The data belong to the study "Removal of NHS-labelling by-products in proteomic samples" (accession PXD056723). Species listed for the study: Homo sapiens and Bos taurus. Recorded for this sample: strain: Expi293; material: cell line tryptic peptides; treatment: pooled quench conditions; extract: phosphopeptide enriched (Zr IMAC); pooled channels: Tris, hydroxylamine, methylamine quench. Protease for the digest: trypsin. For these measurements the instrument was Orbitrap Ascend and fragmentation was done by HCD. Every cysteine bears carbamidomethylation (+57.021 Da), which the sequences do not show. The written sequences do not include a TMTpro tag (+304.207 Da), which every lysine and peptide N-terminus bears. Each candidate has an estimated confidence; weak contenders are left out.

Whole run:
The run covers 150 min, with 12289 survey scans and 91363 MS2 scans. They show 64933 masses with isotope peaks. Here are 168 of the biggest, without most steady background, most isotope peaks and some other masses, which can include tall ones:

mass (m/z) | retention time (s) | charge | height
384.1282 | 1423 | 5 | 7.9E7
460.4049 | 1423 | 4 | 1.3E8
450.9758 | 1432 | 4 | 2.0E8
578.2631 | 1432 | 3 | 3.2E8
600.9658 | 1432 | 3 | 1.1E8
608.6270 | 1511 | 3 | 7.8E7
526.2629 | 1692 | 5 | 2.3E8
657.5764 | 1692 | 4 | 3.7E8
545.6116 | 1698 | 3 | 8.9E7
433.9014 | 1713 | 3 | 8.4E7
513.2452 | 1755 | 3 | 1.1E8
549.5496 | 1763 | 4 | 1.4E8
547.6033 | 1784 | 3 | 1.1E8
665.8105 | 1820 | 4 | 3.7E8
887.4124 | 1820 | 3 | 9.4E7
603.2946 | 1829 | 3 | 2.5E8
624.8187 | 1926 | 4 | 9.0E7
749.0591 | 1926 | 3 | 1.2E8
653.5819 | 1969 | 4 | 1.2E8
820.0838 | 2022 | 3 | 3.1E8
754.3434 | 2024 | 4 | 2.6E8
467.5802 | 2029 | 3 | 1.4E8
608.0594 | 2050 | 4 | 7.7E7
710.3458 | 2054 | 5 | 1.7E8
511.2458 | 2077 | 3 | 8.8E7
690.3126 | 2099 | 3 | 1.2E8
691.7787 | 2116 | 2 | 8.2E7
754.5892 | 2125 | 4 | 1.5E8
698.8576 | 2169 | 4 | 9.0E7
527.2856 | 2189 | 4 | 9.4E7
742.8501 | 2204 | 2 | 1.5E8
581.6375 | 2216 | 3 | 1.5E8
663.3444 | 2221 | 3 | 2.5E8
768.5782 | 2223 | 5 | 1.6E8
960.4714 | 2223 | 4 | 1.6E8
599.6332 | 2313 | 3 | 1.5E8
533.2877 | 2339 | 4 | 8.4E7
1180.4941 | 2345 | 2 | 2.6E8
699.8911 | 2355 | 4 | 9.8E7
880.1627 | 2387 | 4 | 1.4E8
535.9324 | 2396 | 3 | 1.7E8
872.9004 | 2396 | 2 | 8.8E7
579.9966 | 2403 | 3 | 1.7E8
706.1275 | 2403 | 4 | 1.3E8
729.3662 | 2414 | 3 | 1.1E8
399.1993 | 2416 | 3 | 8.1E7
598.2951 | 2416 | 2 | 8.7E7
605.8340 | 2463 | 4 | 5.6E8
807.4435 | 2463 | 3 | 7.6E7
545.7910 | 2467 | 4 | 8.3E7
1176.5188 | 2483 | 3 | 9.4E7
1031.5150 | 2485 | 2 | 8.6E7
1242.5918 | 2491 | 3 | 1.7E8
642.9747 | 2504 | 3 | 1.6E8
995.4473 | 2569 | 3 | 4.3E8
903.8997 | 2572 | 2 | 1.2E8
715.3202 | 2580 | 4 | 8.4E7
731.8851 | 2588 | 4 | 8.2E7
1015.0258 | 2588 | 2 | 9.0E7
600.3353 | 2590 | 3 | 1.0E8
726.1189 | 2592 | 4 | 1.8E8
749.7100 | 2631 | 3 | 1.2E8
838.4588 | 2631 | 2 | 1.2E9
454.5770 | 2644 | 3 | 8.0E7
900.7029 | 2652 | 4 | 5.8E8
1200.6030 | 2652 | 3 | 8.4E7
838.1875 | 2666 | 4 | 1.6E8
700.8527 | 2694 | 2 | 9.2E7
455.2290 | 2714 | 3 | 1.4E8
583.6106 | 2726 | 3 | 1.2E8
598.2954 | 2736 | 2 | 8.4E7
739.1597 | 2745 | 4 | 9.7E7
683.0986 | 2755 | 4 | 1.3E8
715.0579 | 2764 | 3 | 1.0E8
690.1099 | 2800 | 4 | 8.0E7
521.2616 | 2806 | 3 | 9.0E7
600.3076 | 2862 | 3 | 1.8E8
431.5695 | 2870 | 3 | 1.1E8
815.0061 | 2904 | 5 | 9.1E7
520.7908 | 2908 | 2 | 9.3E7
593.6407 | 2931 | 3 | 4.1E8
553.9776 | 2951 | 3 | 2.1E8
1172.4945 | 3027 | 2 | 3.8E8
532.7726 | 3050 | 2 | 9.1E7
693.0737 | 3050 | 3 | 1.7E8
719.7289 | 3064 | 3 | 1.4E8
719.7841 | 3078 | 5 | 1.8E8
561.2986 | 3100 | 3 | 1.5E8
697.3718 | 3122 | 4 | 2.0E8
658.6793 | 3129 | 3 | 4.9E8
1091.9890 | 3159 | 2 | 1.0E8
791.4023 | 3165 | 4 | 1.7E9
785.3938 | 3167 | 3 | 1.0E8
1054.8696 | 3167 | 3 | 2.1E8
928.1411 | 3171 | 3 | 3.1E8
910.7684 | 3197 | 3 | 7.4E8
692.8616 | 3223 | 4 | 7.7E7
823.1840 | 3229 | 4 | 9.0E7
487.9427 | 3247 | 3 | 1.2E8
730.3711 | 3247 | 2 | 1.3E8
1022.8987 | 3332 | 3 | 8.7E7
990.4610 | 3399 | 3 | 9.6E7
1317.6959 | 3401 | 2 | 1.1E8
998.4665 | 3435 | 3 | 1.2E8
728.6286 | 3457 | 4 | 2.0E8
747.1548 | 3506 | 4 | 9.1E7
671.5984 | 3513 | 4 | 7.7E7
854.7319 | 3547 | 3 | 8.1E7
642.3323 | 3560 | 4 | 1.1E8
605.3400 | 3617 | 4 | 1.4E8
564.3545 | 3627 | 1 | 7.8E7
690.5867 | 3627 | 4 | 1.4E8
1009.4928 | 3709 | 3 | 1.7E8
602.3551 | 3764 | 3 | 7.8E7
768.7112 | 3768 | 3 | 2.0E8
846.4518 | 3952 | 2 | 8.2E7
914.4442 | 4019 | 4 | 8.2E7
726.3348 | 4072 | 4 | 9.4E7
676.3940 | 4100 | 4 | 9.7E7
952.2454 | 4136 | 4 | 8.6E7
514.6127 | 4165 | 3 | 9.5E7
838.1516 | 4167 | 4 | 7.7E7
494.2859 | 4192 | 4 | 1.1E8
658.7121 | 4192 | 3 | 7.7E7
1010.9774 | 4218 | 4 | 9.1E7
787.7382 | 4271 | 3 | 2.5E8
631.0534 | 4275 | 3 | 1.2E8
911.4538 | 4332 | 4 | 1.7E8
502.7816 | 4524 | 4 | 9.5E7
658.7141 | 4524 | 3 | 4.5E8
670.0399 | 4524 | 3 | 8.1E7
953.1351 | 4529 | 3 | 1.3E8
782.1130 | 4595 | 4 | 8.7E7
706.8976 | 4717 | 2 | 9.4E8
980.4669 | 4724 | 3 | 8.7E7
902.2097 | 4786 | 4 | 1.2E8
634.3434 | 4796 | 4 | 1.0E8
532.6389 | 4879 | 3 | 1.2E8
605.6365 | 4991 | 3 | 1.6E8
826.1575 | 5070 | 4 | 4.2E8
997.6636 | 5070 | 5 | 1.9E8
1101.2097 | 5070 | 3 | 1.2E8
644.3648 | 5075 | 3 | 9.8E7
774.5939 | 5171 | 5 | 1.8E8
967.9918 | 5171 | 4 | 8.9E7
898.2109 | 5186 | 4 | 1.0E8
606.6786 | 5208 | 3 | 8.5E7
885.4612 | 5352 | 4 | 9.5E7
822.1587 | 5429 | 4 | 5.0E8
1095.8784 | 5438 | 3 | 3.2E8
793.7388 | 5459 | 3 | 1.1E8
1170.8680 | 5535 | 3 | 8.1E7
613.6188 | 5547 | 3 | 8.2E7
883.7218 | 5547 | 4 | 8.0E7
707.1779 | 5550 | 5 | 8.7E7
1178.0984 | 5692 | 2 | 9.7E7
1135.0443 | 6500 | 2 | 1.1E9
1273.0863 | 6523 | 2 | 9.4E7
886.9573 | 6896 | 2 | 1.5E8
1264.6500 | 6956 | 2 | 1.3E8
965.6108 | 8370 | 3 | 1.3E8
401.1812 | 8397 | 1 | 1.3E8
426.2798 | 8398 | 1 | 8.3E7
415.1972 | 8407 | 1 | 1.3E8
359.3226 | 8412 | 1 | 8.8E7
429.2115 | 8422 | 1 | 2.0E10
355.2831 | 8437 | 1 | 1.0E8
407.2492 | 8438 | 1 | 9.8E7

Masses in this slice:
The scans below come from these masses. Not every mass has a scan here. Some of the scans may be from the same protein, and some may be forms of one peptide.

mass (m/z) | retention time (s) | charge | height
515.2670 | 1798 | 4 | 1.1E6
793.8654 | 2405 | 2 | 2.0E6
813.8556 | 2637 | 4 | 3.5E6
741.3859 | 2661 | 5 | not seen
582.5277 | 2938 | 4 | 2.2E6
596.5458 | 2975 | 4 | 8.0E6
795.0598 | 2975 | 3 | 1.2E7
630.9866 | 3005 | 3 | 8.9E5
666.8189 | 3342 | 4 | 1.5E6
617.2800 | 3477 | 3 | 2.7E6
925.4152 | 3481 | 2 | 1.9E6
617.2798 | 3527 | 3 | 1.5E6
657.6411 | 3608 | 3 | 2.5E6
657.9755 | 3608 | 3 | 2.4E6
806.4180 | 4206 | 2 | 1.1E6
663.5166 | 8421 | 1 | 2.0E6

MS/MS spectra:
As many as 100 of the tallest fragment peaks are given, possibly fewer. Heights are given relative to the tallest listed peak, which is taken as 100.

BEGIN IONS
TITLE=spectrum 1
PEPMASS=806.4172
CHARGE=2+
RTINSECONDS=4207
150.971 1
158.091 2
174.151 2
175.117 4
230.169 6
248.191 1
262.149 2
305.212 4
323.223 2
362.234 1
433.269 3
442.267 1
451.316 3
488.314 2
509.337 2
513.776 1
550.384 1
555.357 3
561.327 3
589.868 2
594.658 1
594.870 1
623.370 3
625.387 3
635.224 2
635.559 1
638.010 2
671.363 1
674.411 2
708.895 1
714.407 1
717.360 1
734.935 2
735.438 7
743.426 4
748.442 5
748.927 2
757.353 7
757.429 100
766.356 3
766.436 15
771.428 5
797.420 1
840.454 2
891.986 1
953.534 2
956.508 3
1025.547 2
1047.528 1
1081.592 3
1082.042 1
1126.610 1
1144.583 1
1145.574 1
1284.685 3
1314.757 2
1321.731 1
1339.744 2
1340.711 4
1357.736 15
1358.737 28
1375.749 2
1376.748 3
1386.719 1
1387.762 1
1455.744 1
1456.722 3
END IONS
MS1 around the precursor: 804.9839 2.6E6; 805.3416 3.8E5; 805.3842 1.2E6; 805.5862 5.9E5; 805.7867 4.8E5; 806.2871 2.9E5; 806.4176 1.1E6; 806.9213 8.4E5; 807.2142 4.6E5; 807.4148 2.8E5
Fragment matches: 175.117 (y1 +R) | 262.149 (y2 +S) | 488.314 (y4 +LL) | 714.407 (y6 +PE) | 771.428 (y7 +G) | 433.269 (b1 +Q) | 561.327 (b2 +Q) | 674.411 (b3 +I) | 158.091 (y1-NH3) | 840.454 (y8-H3PO4) | 953.534 (y9-H3PO4) | 1081.592 (y10-H3PO4) | 743.426 (b4-H3PO4) | 1339.744 (b10-H3PO4) | 757.429 (p-H3PO4^2) | 797.420 (p-H2O^2) | 305.212 (cleaved tag)
Match: QQIS(+79.97)GPELLSR (secure, 99%)

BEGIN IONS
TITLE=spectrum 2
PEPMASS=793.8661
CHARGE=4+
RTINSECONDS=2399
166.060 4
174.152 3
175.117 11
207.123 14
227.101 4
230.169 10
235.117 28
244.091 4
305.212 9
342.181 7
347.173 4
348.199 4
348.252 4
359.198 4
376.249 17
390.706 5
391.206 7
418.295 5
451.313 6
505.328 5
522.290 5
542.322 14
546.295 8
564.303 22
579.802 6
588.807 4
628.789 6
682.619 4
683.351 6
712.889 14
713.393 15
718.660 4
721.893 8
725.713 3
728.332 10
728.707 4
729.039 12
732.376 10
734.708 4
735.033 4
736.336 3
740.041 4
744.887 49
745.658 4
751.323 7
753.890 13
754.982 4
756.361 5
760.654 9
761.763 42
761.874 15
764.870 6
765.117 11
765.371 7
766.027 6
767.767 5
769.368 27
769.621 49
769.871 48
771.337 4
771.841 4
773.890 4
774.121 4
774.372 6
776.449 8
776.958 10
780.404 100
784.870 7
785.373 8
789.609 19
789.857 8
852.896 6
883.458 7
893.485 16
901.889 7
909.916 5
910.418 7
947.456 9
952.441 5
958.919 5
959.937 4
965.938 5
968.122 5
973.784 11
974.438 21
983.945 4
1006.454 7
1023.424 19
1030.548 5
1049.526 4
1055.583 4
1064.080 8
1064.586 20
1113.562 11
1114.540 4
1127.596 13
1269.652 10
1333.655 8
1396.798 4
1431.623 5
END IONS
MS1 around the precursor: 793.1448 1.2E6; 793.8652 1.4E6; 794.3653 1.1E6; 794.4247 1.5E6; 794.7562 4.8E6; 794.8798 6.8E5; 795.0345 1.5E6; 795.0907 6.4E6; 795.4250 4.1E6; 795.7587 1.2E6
Fragment matches: 175.117 (y1 +R) | 546.295 (y5) | 683.351 (y6 +H) | 342.181 (y6^2) | 780.404 (y7 +P) | 390.706 (y7^2) | 893.485 (y8 +L) | 1030.548 (y9 +H) | 1127.596 (y10 +P) | 564.303 (y10^2) | 418.295 (b1 +L) | 505.328 (b2 +S) | 628.789 (b8^2) | 901.889 (b13^2) | 958.919 (b14^2 +N) | 1023.424 (b15^2 +E) | 760.654 (b17^3 +PH) | 522.290 (b7-H3PO4^2) | 579.802 (b8-H3PO4^2) | 771.337 (b11-H2O^2) | 852.896 (b13-H3PO4^2) | 909.916 (b14-H3PO4^2) | 974.438 (b15-H3PO4^2) | 769.368 (p-H3PO4^4) | 789.609 (p-NH3^4) | 348.199 (int PHL) | 391.206 (int PHGV) | 305.212 (cleaved tag) | 769.621 (p-H3PO4^4+i) | 769.871 (p-H3PO4^4+2i) | 771.841 (b11-H2O^2+i) | 789.857 (p-NH3^4+i) | 910.418 (b14-H3PO4^2+i)
Match: LSPERS(+79.97)SDSESNENEPHLPHGVSQR (uncertain, 40%); alternatively LSPERSS(+79.97)DSESNENEPHLPHGVSQR (uncertain, 40%); alternatively LS(+79.97)PERSSDSESNENEPHLPHGVSQR (outside chance, 15%)
Positional isomers that this scan does not fully resolve.

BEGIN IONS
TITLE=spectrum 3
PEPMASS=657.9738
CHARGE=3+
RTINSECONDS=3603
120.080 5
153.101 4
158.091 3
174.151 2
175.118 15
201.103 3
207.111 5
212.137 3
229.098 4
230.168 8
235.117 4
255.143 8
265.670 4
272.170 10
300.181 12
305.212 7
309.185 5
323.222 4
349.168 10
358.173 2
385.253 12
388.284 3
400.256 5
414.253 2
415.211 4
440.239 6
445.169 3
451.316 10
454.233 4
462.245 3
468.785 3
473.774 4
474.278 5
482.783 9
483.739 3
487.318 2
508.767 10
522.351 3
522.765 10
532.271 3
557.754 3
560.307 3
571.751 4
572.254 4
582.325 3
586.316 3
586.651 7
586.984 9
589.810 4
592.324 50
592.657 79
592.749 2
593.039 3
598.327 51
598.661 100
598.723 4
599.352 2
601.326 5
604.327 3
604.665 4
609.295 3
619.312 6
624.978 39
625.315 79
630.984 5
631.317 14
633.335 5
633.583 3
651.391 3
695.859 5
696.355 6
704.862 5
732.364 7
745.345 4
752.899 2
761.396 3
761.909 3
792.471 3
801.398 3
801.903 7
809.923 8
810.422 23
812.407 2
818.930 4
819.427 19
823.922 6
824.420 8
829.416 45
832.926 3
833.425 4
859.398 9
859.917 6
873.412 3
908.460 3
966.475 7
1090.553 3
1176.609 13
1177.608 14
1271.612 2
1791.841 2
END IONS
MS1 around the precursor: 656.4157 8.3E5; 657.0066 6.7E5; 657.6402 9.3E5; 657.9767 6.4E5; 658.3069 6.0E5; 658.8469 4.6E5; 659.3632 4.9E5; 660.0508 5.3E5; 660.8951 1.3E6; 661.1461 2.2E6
Fragment matches: 175.118 (y1 +R) | 272.170 (y2 +P) | 385.253 (y3 +I) | 601.326 (y5 +SE) | 732.364 (y6 +M) | 829.416 (y7 +P) | 415.211 (y7^2) | 966.475 (y8 +H) | 483.739 (y8^2) | 1176.609 (y10 +PL) | 571.751 (b6^2) | 158.091 (y1-NH3) | 255.143 (y2-NH3) | 358.173 (y6-NH3^2) | 265.670 (b2-H3PO4^2) | 349.168 (b3-H3PO4^2) | 454.233 (b5-H3PO4^2) | 522.765 (b6-H3PO4^2) | 624.978 (p-H3PO4^3) | 445.169 (int PMSE) | 305.212 (cleaved tag) | 572.254 (b6^2+i) | 625.315 (p-H3PO4^3+i) | 1177.608 (y10+i)
Match: S(+79.97)RS(+79.97)PLHPMSEIPR via the M+1 peak (secure, 99%)

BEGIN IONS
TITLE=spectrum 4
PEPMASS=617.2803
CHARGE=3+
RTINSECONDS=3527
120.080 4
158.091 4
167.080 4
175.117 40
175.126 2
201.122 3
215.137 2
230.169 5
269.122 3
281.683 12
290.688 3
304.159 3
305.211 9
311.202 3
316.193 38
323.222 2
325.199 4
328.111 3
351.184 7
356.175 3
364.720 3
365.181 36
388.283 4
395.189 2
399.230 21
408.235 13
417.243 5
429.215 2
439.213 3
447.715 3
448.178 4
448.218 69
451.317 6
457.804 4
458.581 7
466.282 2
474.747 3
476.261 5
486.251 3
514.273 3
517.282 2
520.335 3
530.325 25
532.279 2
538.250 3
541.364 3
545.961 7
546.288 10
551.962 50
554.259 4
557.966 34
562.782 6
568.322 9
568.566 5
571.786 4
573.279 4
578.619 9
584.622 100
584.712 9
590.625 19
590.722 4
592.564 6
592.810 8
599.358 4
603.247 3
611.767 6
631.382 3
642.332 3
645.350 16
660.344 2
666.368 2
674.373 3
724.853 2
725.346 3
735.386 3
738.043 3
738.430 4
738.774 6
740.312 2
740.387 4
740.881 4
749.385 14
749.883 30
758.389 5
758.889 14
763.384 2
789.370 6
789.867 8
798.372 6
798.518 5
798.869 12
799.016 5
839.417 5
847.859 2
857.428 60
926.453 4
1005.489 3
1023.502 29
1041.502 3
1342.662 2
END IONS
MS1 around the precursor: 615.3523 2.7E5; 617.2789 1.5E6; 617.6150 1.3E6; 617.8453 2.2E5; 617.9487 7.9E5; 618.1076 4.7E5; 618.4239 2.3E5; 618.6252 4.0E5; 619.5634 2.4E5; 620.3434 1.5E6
Fragment matches: 175.117 (y1 +R) | 304.159 (y2 +E) | 417.243 (y3 +L) | 530.325 (y4 +I) | 645.350 (y5 +D) | 857.428 (y7 +PD) | 429.215 (y7^2) | 281.683 (b2^2 +TR) | 365.181 (b3^2 +S(+79.97)) | 603.247 (b7^2) | 158.091 (y1-NH3) | 399.230 (y3-H2O) | 839.417 (y7-H2O) | 926.453 (y8-H3PO4) | 1023.502 (y9-H3PO4) | 631.382 (b3-H3PO4) | 316.193 (b3-H3PO4^2) | 356.175 (b3-H2O^2) | 364.720 (b4-H3PO4^2) | 448.218 (b5-H3PO4^2) | 554.259 (b7-H3PO4^2) | 611.767 (b8-H3PO4^2) | 724.853 (b10-H3PO4^2) | 789.370 (b11-H3PO4^2) | 584.622 (p-H3PO4^3) | 328.111 (int PDD) | 305.211 (cleaved tag) | 789.867 (b11-H3PO4^2+i)
Match: TRS(+79.97)PS(+79.97)PDDILER (secure, 98%)

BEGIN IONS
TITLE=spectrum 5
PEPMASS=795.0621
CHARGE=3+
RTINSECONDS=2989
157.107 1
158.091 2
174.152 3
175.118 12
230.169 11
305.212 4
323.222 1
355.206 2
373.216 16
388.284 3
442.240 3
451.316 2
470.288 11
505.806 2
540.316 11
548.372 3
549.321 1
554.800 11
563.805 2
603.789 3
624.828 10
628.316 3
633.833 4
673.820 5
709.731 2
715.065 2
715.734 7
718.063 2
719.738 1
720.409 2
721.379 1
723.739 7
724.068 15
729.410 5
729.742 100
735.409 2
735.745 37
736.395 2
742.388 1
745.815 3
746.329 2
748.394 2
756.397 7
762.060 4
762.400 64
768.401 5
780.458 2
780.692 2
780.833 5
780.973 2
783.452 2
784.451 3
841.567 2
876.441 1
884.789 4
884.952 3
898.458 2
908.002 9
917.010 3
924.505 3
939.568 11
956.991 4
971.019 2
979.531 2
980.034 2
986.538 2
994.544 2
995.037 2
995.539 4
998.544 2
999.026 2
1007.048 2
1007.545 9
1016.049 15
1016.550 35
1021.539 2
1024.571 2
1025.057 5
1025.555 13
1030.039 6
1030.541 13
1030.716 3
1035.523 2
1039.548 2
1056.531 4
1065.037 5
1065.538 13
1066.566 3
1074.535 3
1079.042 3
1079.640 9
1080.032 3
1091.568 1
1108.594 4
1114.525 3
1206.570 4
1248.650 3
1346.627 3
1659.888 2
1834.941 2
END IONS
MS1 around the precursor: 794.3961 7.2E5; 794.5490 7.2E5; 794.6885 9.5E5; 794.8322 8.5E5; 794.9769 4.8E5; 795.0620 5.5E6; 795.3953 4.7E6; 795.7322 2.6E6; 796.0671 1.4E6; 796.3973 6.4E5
Fragment matches: 175.118 (y1 +R) | 373.216 (y3 +PT) | 1206.570 (y9) | 603.789 (y9^2) | 939.568 (b3 +SKD) | 470.288 (b3^2) | 505.806 (b4^2 +A) | 157.107 (y1-H2O) | 158.091 (y1-NH3) | 355.206 (y3-H2O) | 442.240 (y4-H3PO4) | 628.316 (y5-H3PO4) | 898.458 (y7-H3PO4) | 1108.594 (y9-H3PO4) | 554.800 (y9-H3PO4^2) | 1346.627 (y11-H3PO4) | 673.820 (y11-H3PO4^2) | 540.316 (b5-H3PO4^2) | 742.388 (b8-H2O^2) | 780.458 (b9-H3PO4^2) | 956.991 (b11-H3PO4^2) | 762.400 (p-H3PO4^3) | 305.212 (cleaved tag)
Match: SKDAS(+79.97)PINRWS(+79.97)PTR (secure, 99%)

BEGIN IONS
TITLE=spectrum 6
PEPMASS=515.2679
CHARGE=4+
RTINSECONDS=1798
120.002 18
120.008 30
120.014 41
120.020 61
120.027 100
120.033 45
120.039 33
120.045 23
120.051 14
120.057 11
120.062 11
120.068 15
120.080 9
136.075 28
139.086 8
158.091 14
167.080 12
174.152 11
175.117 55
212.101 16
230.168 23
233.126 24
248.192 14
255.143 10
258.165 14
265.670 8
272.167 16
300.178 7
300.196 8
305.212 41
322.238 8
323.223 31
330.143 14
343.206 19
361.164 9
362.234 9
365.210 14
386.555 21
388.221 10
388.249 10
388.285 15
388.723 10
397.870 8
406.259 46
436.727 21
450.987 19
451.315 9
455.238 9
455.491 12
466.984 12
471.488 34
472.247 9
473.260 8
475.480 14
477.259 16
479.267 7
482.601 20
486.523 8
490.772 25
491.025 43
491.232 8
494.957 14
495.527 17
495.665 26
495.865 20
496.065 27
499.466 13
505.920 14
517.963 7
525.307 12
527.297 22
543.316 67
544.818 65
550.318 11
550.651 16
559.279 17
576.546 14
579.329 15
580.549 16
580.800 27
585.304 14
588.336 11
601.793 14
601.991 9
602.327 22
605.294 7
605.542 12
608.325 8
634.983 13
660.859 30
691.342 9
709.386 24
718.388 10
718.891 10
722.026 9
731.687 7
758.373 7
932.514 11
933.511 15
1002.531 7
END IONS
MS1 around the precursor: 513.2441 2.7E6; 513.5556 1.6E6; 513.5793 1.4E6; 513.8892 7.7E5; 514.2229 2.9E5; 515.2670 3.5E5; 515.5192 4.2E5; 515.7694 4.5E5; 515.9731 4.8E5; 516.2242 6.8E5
Fragment matches: 175.117 (y1 +R) | 272.167 (y2 +P) | 343.206 (y3 +A) | 472.247 (y4 +E) | 559.279 (y5 +S) | 544.818 (y7^2 +PK) | 758.373 (y10^2 +PYS(+79.97)) | 505.920 (y10^3) | 406.259 (b1 +T) | 543.316 (b2 +H) | 158.091 (y1-NH3) | 255.143 (y2-NH3) | 579.329 (y8-H3PO4^2) | 660.859 (y9-H3PO4^2) | 709.386 (y10-H3PO4^2) | 525.307 (b2-H2O) | 436.727 (b5-H3PO4^2) | 490.772 (p-H3PO4^4) | 136.075 (imm Y) | 305.212 (cleaved tag) | 491.025 (p-H3PO4^4+i)
Match: THPYS(+79.97)PKSEAPR (secure, 99%)

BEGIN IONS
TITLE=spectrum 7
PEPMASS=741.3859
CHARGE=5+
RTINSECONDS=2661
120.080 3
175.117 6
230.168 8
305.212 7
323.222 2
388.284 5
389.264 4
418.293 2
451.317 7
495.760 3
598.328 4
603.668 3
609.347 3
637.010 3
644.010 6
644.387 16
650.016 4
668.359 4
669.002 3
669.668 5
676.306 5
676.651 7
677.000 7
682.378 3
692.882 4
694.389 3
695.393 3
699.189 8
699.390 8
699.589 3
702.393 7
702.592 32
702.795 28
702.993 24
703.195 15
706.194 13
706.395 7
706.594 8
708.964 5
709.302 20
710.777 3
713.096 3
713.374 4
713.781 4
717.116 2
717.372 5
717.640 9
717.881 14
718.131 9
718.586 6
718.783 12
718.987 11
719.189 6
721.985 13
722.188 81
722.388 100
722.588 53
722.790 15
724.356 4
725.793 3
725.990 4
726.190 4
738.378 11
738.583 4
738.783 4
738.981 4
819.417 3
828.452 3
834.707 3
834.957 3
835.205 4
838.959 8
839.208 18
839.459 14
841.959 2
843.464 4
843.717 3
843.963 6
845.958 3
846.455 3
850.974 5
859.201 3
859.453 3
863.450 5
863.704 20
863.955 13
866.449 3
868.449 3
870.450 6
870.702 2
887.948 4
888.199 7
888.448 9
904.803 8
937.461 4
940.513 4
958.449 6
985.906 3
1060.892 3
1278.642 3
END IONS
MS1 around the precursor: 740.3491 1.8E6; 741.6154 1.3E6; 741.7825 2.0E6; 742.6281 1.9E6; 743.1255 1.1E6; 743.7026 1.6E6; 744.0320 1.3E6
Fragment matches: no assignments
Match: no peptide assigned

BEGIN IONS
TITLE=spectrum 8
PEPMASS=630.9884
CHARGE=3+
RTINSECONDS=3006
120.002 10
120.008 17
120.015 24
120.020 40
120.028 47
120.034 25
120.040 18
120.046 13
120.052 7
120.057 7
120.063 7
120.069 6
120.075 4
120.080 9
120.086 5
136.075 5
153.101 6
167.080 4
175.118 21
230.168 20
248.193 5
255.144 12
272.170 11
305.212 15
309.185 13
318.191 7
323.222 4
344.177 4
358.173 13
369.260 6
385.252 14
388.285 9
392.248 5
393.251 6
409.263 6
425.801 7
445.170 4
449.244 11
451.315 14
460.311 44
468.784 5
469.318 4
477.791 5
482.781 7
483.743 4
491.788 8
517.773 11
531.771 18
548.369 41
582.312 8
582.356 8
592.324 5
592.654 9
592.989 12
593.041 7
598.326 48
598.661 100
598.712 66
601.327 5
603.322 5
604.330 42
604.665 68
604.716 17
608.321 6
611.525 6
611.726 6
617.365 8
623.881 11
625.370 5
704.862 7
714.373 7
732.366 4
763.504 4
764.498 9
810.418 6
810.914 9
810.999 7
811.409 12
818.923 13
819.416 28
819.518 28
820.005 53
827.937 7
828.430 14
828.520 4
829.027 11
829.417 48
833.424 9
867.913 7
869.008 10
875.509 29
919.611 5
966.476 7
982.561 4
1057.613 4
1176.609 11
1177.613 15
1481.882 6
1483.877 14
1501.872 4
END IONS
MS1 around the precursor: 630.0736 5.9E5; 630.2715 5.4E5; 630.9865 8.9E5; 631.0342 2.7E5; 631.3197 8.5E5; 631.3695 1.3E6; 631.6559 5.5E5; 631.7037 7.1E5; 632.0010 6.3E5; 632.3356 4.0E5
Fragment matches: 175.118 (y1 +R) | 272.170 (y2 +P) | 385.252 (y3 +I) | 601.327 (y5 +SE) | 732.366 (y6 +M) | 829.417 (y7 +P) | 966.476 (y8 +H) | 483.743 (y8^2) | 1176.609 (y10 +PL) | 358.173 (b3^2 +SRS(+79.97)) | 531.771 (b6^2 +PLH) | 255.144 (y2-NH3) | 811.409 (y7-H2O) | 617.365 (b3-H3PO4) | 309.185 (b3-H3PO4^2) | 482.781 (b6-H3PO4^2) | 704.862 (b10-H3PO4^2) | 598.326 (p-H3PO4^3) | 305.212 (cleaved tag) | 598.661 (p-H3PO4^3+i) | 1177.613 (y10+i)
Match: SRS(+79.97)PLHPMSEIPR (probable, 95%)

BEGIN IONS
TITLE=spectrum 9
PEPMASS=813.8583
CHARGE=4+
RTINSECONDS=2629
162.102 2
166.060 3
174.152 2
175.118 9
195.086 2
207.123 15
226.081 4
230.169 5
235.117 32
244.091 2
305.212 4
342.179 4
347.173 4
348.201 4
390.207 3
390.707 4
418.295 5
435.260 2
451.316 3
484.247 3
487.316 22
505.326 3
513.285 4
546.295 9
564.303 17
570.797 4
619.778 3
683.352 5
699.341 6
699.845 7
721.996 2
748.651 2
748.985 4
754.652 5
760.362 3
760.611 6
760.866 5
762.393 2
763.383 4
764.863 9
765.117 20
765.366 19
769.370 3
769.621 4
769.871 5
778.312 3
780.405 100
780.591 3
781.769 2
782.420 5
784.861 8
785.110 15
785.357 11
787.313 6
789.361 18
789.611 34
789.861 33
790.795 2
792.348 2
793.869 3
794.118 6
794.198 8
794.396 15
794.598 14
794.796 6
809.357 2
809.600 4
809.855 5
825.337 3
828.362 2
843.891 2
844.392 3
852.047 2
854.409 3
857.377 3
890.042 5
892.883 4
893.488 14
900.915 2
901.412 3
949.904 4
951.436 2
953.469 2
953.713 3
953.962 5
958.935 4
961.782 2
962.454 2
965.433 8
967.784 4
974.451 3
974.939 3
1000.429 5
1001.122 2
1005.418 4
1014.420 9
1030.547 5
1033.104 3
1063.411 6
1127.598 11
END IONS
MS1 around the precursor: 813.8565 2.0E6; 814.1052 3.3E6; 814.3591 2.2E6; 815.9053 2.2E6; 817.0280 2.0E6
Fragment matches: 175.118 (y1 +R) | 390.207 (y3 +SQ) | 546.295 (y5 +GV) | 683.352 (y6 +H) | 342.179 (y6^2) | 780.405 (y7 +P) | 390.707 (y7^2) | 893.488 (y8 +L) | 1030.547 (y9 +H) | 1127.598 (y10 +P) | 564.303 (y10^2) | 958.935 (y17^2) | 890.042 (y23^3) | 418.295 (b1 +L) | 484.247 (b5^2) | 1063.411 (b15^2) | 787.313 (b17^3 +PH) | 762.393 (y7-H2O) | 763.383 (y7-NH3) | 487.316 (b2-H3PO4) | 435.260 (b5-H3PO4^2) | 828.362 (b12-H3PO4^2) | 892.883 (b13-H3PO4^2) | 949.904 (b14-H3PO4^2) | 1014.420 (b15-H3PO4^2) | 789.361 (p-H3PO4^4) | 809.357 (p-H2O^4) | 809.600 (p-NH3^4) | 348.201 (int PHL) | 305.212 (cleaved tag) | 789.611 (p-H3PO4^4+i) | 789.861 (p-H3PO4^4+2i) | 809.855 (p-NH3^4+i)
Match: LS(+79.97)PERS(+79.97)SDSESNENEPHLPHGVSQR (uncertain, 45%); alternatively LS(+79.97)PERSS(+79.97)DSESNENEPHLPHGVSQR (uncertain, 40%); alternatively LS(+79.97)PERSSDS(+79.97)ESNENEPHLPHGVSQR (outside chance, 5%)
Positional isomers that this scan does not fully resolve.

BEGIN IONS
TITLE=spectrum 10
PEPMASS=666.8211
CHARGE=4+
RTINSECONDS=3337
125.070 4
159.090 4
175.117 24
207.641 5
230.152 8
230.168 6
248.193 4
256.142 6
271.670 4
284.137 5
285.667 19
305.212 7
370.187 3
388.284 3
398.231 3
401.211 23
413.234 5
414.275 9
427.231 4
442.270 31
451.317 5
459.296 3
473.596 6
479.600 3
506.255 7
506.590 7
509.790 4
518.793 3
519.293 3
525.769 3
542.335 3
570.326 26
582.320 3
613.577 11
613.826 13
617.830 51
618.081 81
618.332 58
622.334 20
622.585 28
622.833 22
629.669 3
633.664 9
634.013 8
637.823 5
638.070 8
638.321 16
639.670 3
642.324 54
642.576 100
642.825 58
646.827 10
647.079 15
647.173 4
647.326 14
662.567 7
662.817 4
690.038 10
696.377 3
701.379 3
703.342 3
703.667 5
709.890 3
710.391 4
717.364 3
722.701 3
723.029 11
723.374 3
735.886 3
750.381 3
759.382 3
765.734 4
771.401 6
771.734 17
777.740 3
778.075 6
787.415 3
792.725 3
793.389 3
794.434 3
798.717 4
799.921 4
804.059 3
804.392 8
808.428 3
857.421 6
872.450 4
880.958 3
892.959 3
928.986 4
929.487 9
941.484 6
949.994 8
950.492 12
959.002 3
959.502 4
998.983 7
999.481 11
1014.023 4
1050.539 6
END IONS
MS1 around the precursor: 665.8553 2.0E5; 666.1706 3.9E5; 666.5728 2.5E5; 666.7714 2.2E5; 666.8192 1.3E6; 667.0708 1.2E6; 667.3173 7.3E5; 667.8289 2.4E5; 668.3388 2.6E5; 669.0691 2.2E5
Fragment matches: 175.117 (y1 +R) | 401.211 (y3 +PE) | 506.255 (y12^3) | 442.270 (b1 +H) | 570.326 (b2 +Q) | 285.667 (b2^2) | 427.231 (b4^2 +PW) | 518.793 (y9-H3PO4^2) | 709.890 (y12-H3PO4^2) | 793.389 (y13-H3PO4^2) | 857.421 (y14-H3PO4^2) | 998.983 (y16-H3PO4^2) | 1050.539 (b6-H3PO4) | 525.769 (b6-H3PO4^2) | 414.275 (a1) | 542.335 (a2) | 642.324 (p-H3PO4^4) | 662.567 (p-NH3^4) | 159.090 (imm W) | 305.212 (cleaved tag) | 506.590 (y12^3+i) | 519.293 (y9-H3PO4^2+i) | 642.576 (p-H3PO4^4+i) | 642.825 (p-H3PO4^4+2i) | 662.817 (p-NH3^4+i) | 710.391 (y12-H3PO4^2+i) | 999.481 (y16-H3PO4^2+i)
Match: HQPWQS(+79.97)PERPLSRLS(+79.97)PER (favoured, 70%); alternatively HQPWQS(+79.97)PERPLS(+79.97)RLSPER (outside chance, 20%)
Positional isomers that this scan does not fully resolve.

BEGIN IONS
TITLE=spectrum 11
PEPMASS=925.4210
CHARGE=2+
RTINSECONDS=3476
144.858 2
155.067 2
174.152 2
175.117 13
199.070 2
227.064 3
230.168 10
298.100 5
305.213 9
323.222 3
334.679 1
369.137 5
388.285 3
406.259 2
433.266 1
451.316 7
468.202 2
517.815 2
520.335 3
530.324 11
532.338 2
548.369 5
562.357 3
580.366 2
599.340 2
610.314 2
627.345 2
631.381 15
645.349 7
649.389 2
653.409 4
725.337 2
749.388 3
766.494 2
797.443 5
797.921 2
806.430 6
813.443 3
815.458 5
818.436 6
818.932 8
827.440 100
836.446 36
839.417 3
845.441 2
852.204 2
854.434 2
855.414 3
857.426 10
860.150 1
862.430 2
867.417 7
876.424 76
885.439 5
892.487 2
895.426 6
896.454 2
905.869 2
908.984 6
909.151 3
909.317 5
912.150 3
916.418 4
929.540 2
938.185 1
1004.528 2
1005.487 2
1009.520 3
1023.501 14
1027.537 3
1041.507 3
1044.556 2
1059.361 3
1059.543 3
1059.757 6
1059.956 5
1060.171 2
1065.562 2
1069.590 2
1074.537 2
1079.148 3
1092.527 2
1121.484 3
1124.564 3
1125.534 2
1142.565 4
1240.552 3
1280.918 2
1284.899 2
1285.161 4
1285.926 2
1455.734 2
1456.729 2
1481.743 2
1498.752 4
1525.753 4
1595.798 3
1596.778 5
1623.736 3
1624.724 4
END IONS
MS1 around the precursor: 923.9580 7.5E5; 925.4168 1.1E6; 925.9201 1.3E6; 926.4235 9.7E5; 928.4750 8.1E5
Same neutral mass as scan 4, at another charge. The peaks in common include that scan's y1, y4, y5 and y7.
Fragment matches: 175.117 (y1 +R) | 530.324 (y4 +ILE) | 645.349 (y5 +D) | 857.426 (y7 +PD) | 1121.484 (y9 +PS(+79.97)) | 406.259 (b1 +T) | 562.357 (b2 +R) | 627.345 (y5-H2O) | 839.417 (y7-H2O) | 1023.501 (y9-H3PO4) | 631.381 (b3-H3PO4) | 895.426 (b5-H3PO4) | 876.424 (p-H3PO4^2) | 916.418 (p-H2O^2) | 305.213 (cleaved tag)
Match: TRS(+79.97)PS(+79.97)PDDILER (secure, 99%)

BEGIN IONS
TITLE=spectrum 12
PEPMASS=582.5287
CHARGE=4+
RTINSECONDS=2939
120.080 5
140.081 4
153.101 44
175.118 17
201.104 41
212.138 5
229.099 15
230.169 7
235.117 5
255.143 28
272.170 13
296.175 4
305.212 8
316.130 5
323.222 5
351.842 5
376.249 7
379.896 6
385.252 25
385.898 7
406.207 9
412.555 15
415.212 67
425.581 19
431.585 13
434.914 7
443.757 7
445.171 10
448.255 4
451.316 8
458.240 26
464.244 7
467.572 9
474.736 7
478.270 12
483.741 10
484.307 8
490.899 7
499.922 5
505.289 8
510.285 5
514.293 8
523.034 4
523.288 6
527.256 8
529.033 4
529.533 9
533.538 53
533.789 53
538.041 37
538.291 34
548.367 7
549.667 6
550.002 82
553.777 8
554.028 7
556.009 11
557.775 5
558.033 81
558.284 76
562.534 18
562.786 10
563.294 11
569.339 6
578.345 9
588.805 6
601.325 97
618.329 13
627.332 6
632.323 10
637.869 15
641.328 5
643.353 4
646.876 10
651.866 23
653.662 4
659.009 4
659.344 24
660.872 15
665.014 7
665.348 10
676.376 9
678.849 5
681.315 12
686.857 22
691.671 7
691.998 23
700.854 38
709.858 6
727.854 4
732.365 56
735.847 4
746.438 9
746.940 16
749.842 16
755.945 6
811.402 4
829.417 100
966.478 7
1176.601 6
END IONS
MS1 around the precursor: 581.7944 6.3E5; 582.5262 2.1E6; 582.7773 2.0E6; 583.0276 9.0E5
Against scan 8, this peptide measures about 436.14 Da heavier. Shared peaks include that scan's y2, y3, y5, y6, y7, y8, y8^2 and y10. Shifted by that mass, divided by the ion's charge: that scan's b6^2 to 749.842 (b9^2 here).
Fragment matches: 175.118 (y1 +R) | 272.170 (y2 +P) | 385.252 (y3 +I) | 514.293 (y4 +E) | 601.325 (y5 +S) | 732.365 (y6 +M) | 829.417 (y7 +P) | 415.212 (y7^2) | 966.478 (y8 +H) | 483.741 (y8^2) | 1176.601 (y10 +PL) | 588.805 (y10^2) | 376.249 (b1 +A) | 505.289 (b2 +E) | 681.315 (b8^2) | 749.842 (b9^2 +H) | 255.143 (y2-NH3) | 811.402 (y7-H2O) | 406.207 (y7-H2O^2) | 474.736 (y8-H2O^2) | 443.757 (b5-H3PO4^2) | 527.256 (b6-H3PO4^2) | 632.323 (b8-H3PO4^2) | 700.854 (b9-H3PO4^2) | 558.033 (p-H3PO4^4) | 316.130 (int PMS) | 445.171 (int PMSE) | 305.212 (cleaved tag) | 558.284 (p-H3PO4^4+i)
Match: AERS(+79.97)RS(+79.97)PLHPMSEIPR (secure, 99%)

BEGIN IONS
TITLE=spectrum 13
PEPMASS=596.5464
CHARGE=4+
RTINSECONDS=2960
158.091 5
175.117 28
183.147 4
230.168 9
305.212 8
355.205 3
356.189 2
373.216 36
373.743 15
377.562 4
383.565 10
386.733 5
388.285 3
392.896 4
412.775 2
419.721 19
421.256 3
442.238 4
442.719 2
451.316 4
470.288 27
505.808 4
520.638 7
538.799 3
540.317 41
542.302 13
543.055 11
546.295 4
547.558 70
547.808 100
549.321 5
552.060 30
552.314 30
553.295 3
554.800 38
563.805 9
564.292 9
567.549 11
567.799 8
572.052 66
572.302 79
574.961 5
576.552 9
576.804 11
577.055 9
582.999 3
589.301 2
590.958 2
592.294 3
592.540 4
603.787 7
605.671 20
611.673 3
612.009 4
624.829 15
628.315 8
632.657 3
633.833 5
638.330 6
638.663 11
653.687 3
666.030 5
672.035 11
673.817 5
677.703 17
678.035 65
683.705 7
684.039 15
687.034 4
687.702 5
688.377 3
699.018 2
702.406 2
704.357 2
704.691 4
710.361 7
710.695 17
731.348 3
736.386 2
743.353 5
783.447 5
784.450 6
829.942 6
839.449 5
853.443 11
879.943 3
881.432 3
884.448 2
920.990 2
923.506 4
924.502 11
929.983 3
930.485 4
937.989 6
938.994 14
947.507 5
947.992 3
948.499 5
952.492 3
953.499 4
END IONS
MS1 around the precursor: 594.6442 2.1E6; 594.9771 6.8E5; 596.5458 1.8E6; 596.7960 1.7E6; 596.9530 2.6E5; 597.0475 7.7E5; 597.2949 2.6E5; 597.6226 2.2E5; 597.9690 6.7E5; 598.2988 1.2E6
Same neutral mass as scan 5, at another charge and at about the same time. Recurring here: that scan's b3^2, b4^2, y1, y3 and y9^2.
Fragment matches: 175.117 (y1 +R) | 373.216 (y3 +PT) | 603.787 (y9^2) | 412.775 (b2^2 +SK) | 470.288 (b3^2 +D) | 505.808 (b4^2 +A) | 589.301 (b5^2 +S(+79.97)) | 553.295 (b9^3) | 158.091 (y1-NH3) | 355.205 (y3-H2O) | 356.189 (y3-NH3) | 442.238 (y4-H3PO4) | 628.315 (y5-H3PO4) | 554.800 (y9-H3PO4^2) | 673.817 (y11-H3PO4^2) | 540.317 (b5-H3PO4^2) | 702.406 (b8-H3PO4^2) | 572.052 (p-H3PO4^4) | 592.294 (p-NH3^4) | 305.212 (cleaved tag) | 572.302 (p-H3PO4^4+i) | 592.540 (p-NH3^4+i)
Match: SKDAS(+79.97)PINRWS(+79.97)PTR (secure, 99%)

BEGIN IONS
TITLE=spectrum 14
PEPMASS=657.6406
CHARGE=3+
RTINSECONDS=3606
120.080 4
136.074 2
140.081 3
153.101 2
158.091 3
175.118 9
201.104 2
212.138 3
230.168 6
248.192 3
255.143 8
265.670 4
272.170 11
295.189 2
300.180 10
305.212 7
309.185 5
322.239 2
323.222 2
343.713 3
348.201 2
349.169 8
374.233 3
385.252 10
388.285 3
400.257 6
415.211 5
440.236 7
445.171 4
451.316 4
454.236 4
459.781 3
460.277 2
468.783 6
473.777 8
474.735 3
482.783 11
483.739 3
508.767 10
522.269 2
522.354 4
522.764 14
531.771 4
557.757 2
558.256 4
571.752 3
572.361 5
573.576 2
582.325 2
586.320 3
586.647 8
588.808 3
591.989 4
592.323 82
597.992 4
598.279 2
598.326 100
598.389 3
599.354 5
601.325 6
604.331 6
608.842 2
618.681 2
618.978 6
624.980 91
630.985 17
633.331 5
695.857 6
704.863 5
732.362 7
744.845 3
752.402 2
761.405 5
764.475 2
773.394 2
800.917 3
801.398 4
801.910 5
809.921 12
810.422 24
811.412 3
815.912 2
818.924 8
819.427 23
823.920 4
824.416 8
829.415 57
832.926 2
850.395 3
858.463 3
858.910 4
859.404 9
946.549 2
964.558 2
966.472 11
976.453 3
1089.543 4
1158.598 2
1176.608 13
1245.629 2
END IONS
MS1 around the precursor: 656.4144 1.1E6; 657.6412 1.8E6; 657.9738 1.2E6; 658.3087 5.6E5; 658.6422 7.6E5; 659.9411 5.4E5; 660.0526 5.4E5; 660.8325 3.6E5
Compared with scan 8, this peptide measures about 79.96 Da heavier. The peaks in common include that scan's y2, y3, y5, y6, y7, y8, y8^2 and y10. Shifted by that mass, divided by the ion's charge: that scan's b6^2 to 571.752.
Fragment matches: 175.118 (y1 +R) | 272.170 (y2 +P) | 385.252 (y3 +I) | 601.325 (y5 +SE) | 732.362 (y6 +M) | 829.415 (y7 +P) | 415.211 (y7^2) | 966.472 (y8 +H) | 483.739 (y8^2) | 1176.608 (y10 +PL) | 588.808 (y10^2) | 571.752 (b6^2) | 158.091 (y1-NH3) | 255.143 (y2-NH3) | 811.412 (y7-H2O) | 474.735 (y8-H2O^2) | 531.771 (y9-NH3^2) | 1158.598 (y10-H2O) | 1245.629 (y11-H3PO4) | 265.670 (b2-H3PO4^2) | 349.169 (b3-H3PO4^2) | 454.236 (b5-H3PO4^2) | 522.764 (b6-H3PO4^2) | 744.845 (b10-H3PO4^2) | 624.980 (p-H3PO4^3) | 348.201 (int PLH) | 445.171 (int PMSE) | 558.256 (int PMSEI) | 305.212 (cleaved tag)
Match: S(+79.97)RS(+79.97)PLHPMSEIPR (secure, 99%)

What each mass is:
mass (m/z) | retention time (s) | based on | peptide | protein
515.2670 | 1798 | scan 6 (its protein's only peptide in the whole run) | THPYS(+79.97)PKSEAPR | USF1 (rests on one peptide)
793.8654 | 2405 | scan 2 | LSPERS(+79.97)SDSESNENEPHLPHGVSQR (site uncertain) | ELAC2
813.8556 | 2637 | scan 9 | LS(+79.97)PERS(+79.97)SDSESNENEPHLPHGVSQR (site uncertain) | ELAC2
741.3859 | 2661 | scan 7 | unknown | -
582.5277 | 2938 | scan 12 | AERS(+79.97)RS(+79.97)PLHPMSEIPR | RLIM
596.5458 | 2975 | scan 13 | SKDAS(+79.97)PINRWS(+79.97)PTR | PRP4K
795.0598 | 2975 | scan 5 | SKDAS(+79.97)PINRWS(+79.97)PTR | PRP4K
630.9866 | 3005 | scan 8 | SRS(+79.97)PLHPMSEIPR | RLIM
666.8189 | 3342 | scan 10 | HQPWQS(+79.97)PERPLSRLS(+79.97)PER (site uncertain) | ELAC2
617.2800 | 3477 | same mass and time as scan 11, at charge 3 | TRS(+79.97)PS(+79.97)PDDILER | PRP4K
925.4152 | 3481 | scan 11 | TRS(+79.97)PS(+79.97)PDDILER | PRP4K
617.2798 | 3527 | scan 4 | TRS(+79.97)PS(+79.97)PDDILER | PRP4K
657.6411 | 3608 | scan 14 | S(+79.97)RS(+79.97)PLHPMSEIPR | RLIM
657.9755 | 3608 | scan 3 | S(+79.97)RS(+79.97)PLHPMSEIPR via the M+1 peak | RLIM
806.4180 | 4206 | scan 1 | QQIS(+79.97)GPELLSR | RLIM
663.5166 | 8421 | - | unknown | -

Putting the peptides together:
- Scans 1, 3, 8, 12 and 14: 3 peptides of E3 ubiquitin-protein ligase RLIM (RLIM, Q9NVW2). These scans cover residues 225-240 and 273-283 of its 624 residues.
- Scans 2, 9 and 10: 2 peptides of Zinc phosphodiesterase ELAC protein 2 (ELAC2, Q9BQ52). These scans cover residues 194-231 of its 826 residues.
- Scans 4, 5, 11 and 13: 2 peptides of Serine/threonine-protein kinase PRP4 homolog (PRP4K, Q13523). These scans cover residues 427-440 and 576-587 of its 1007 residues.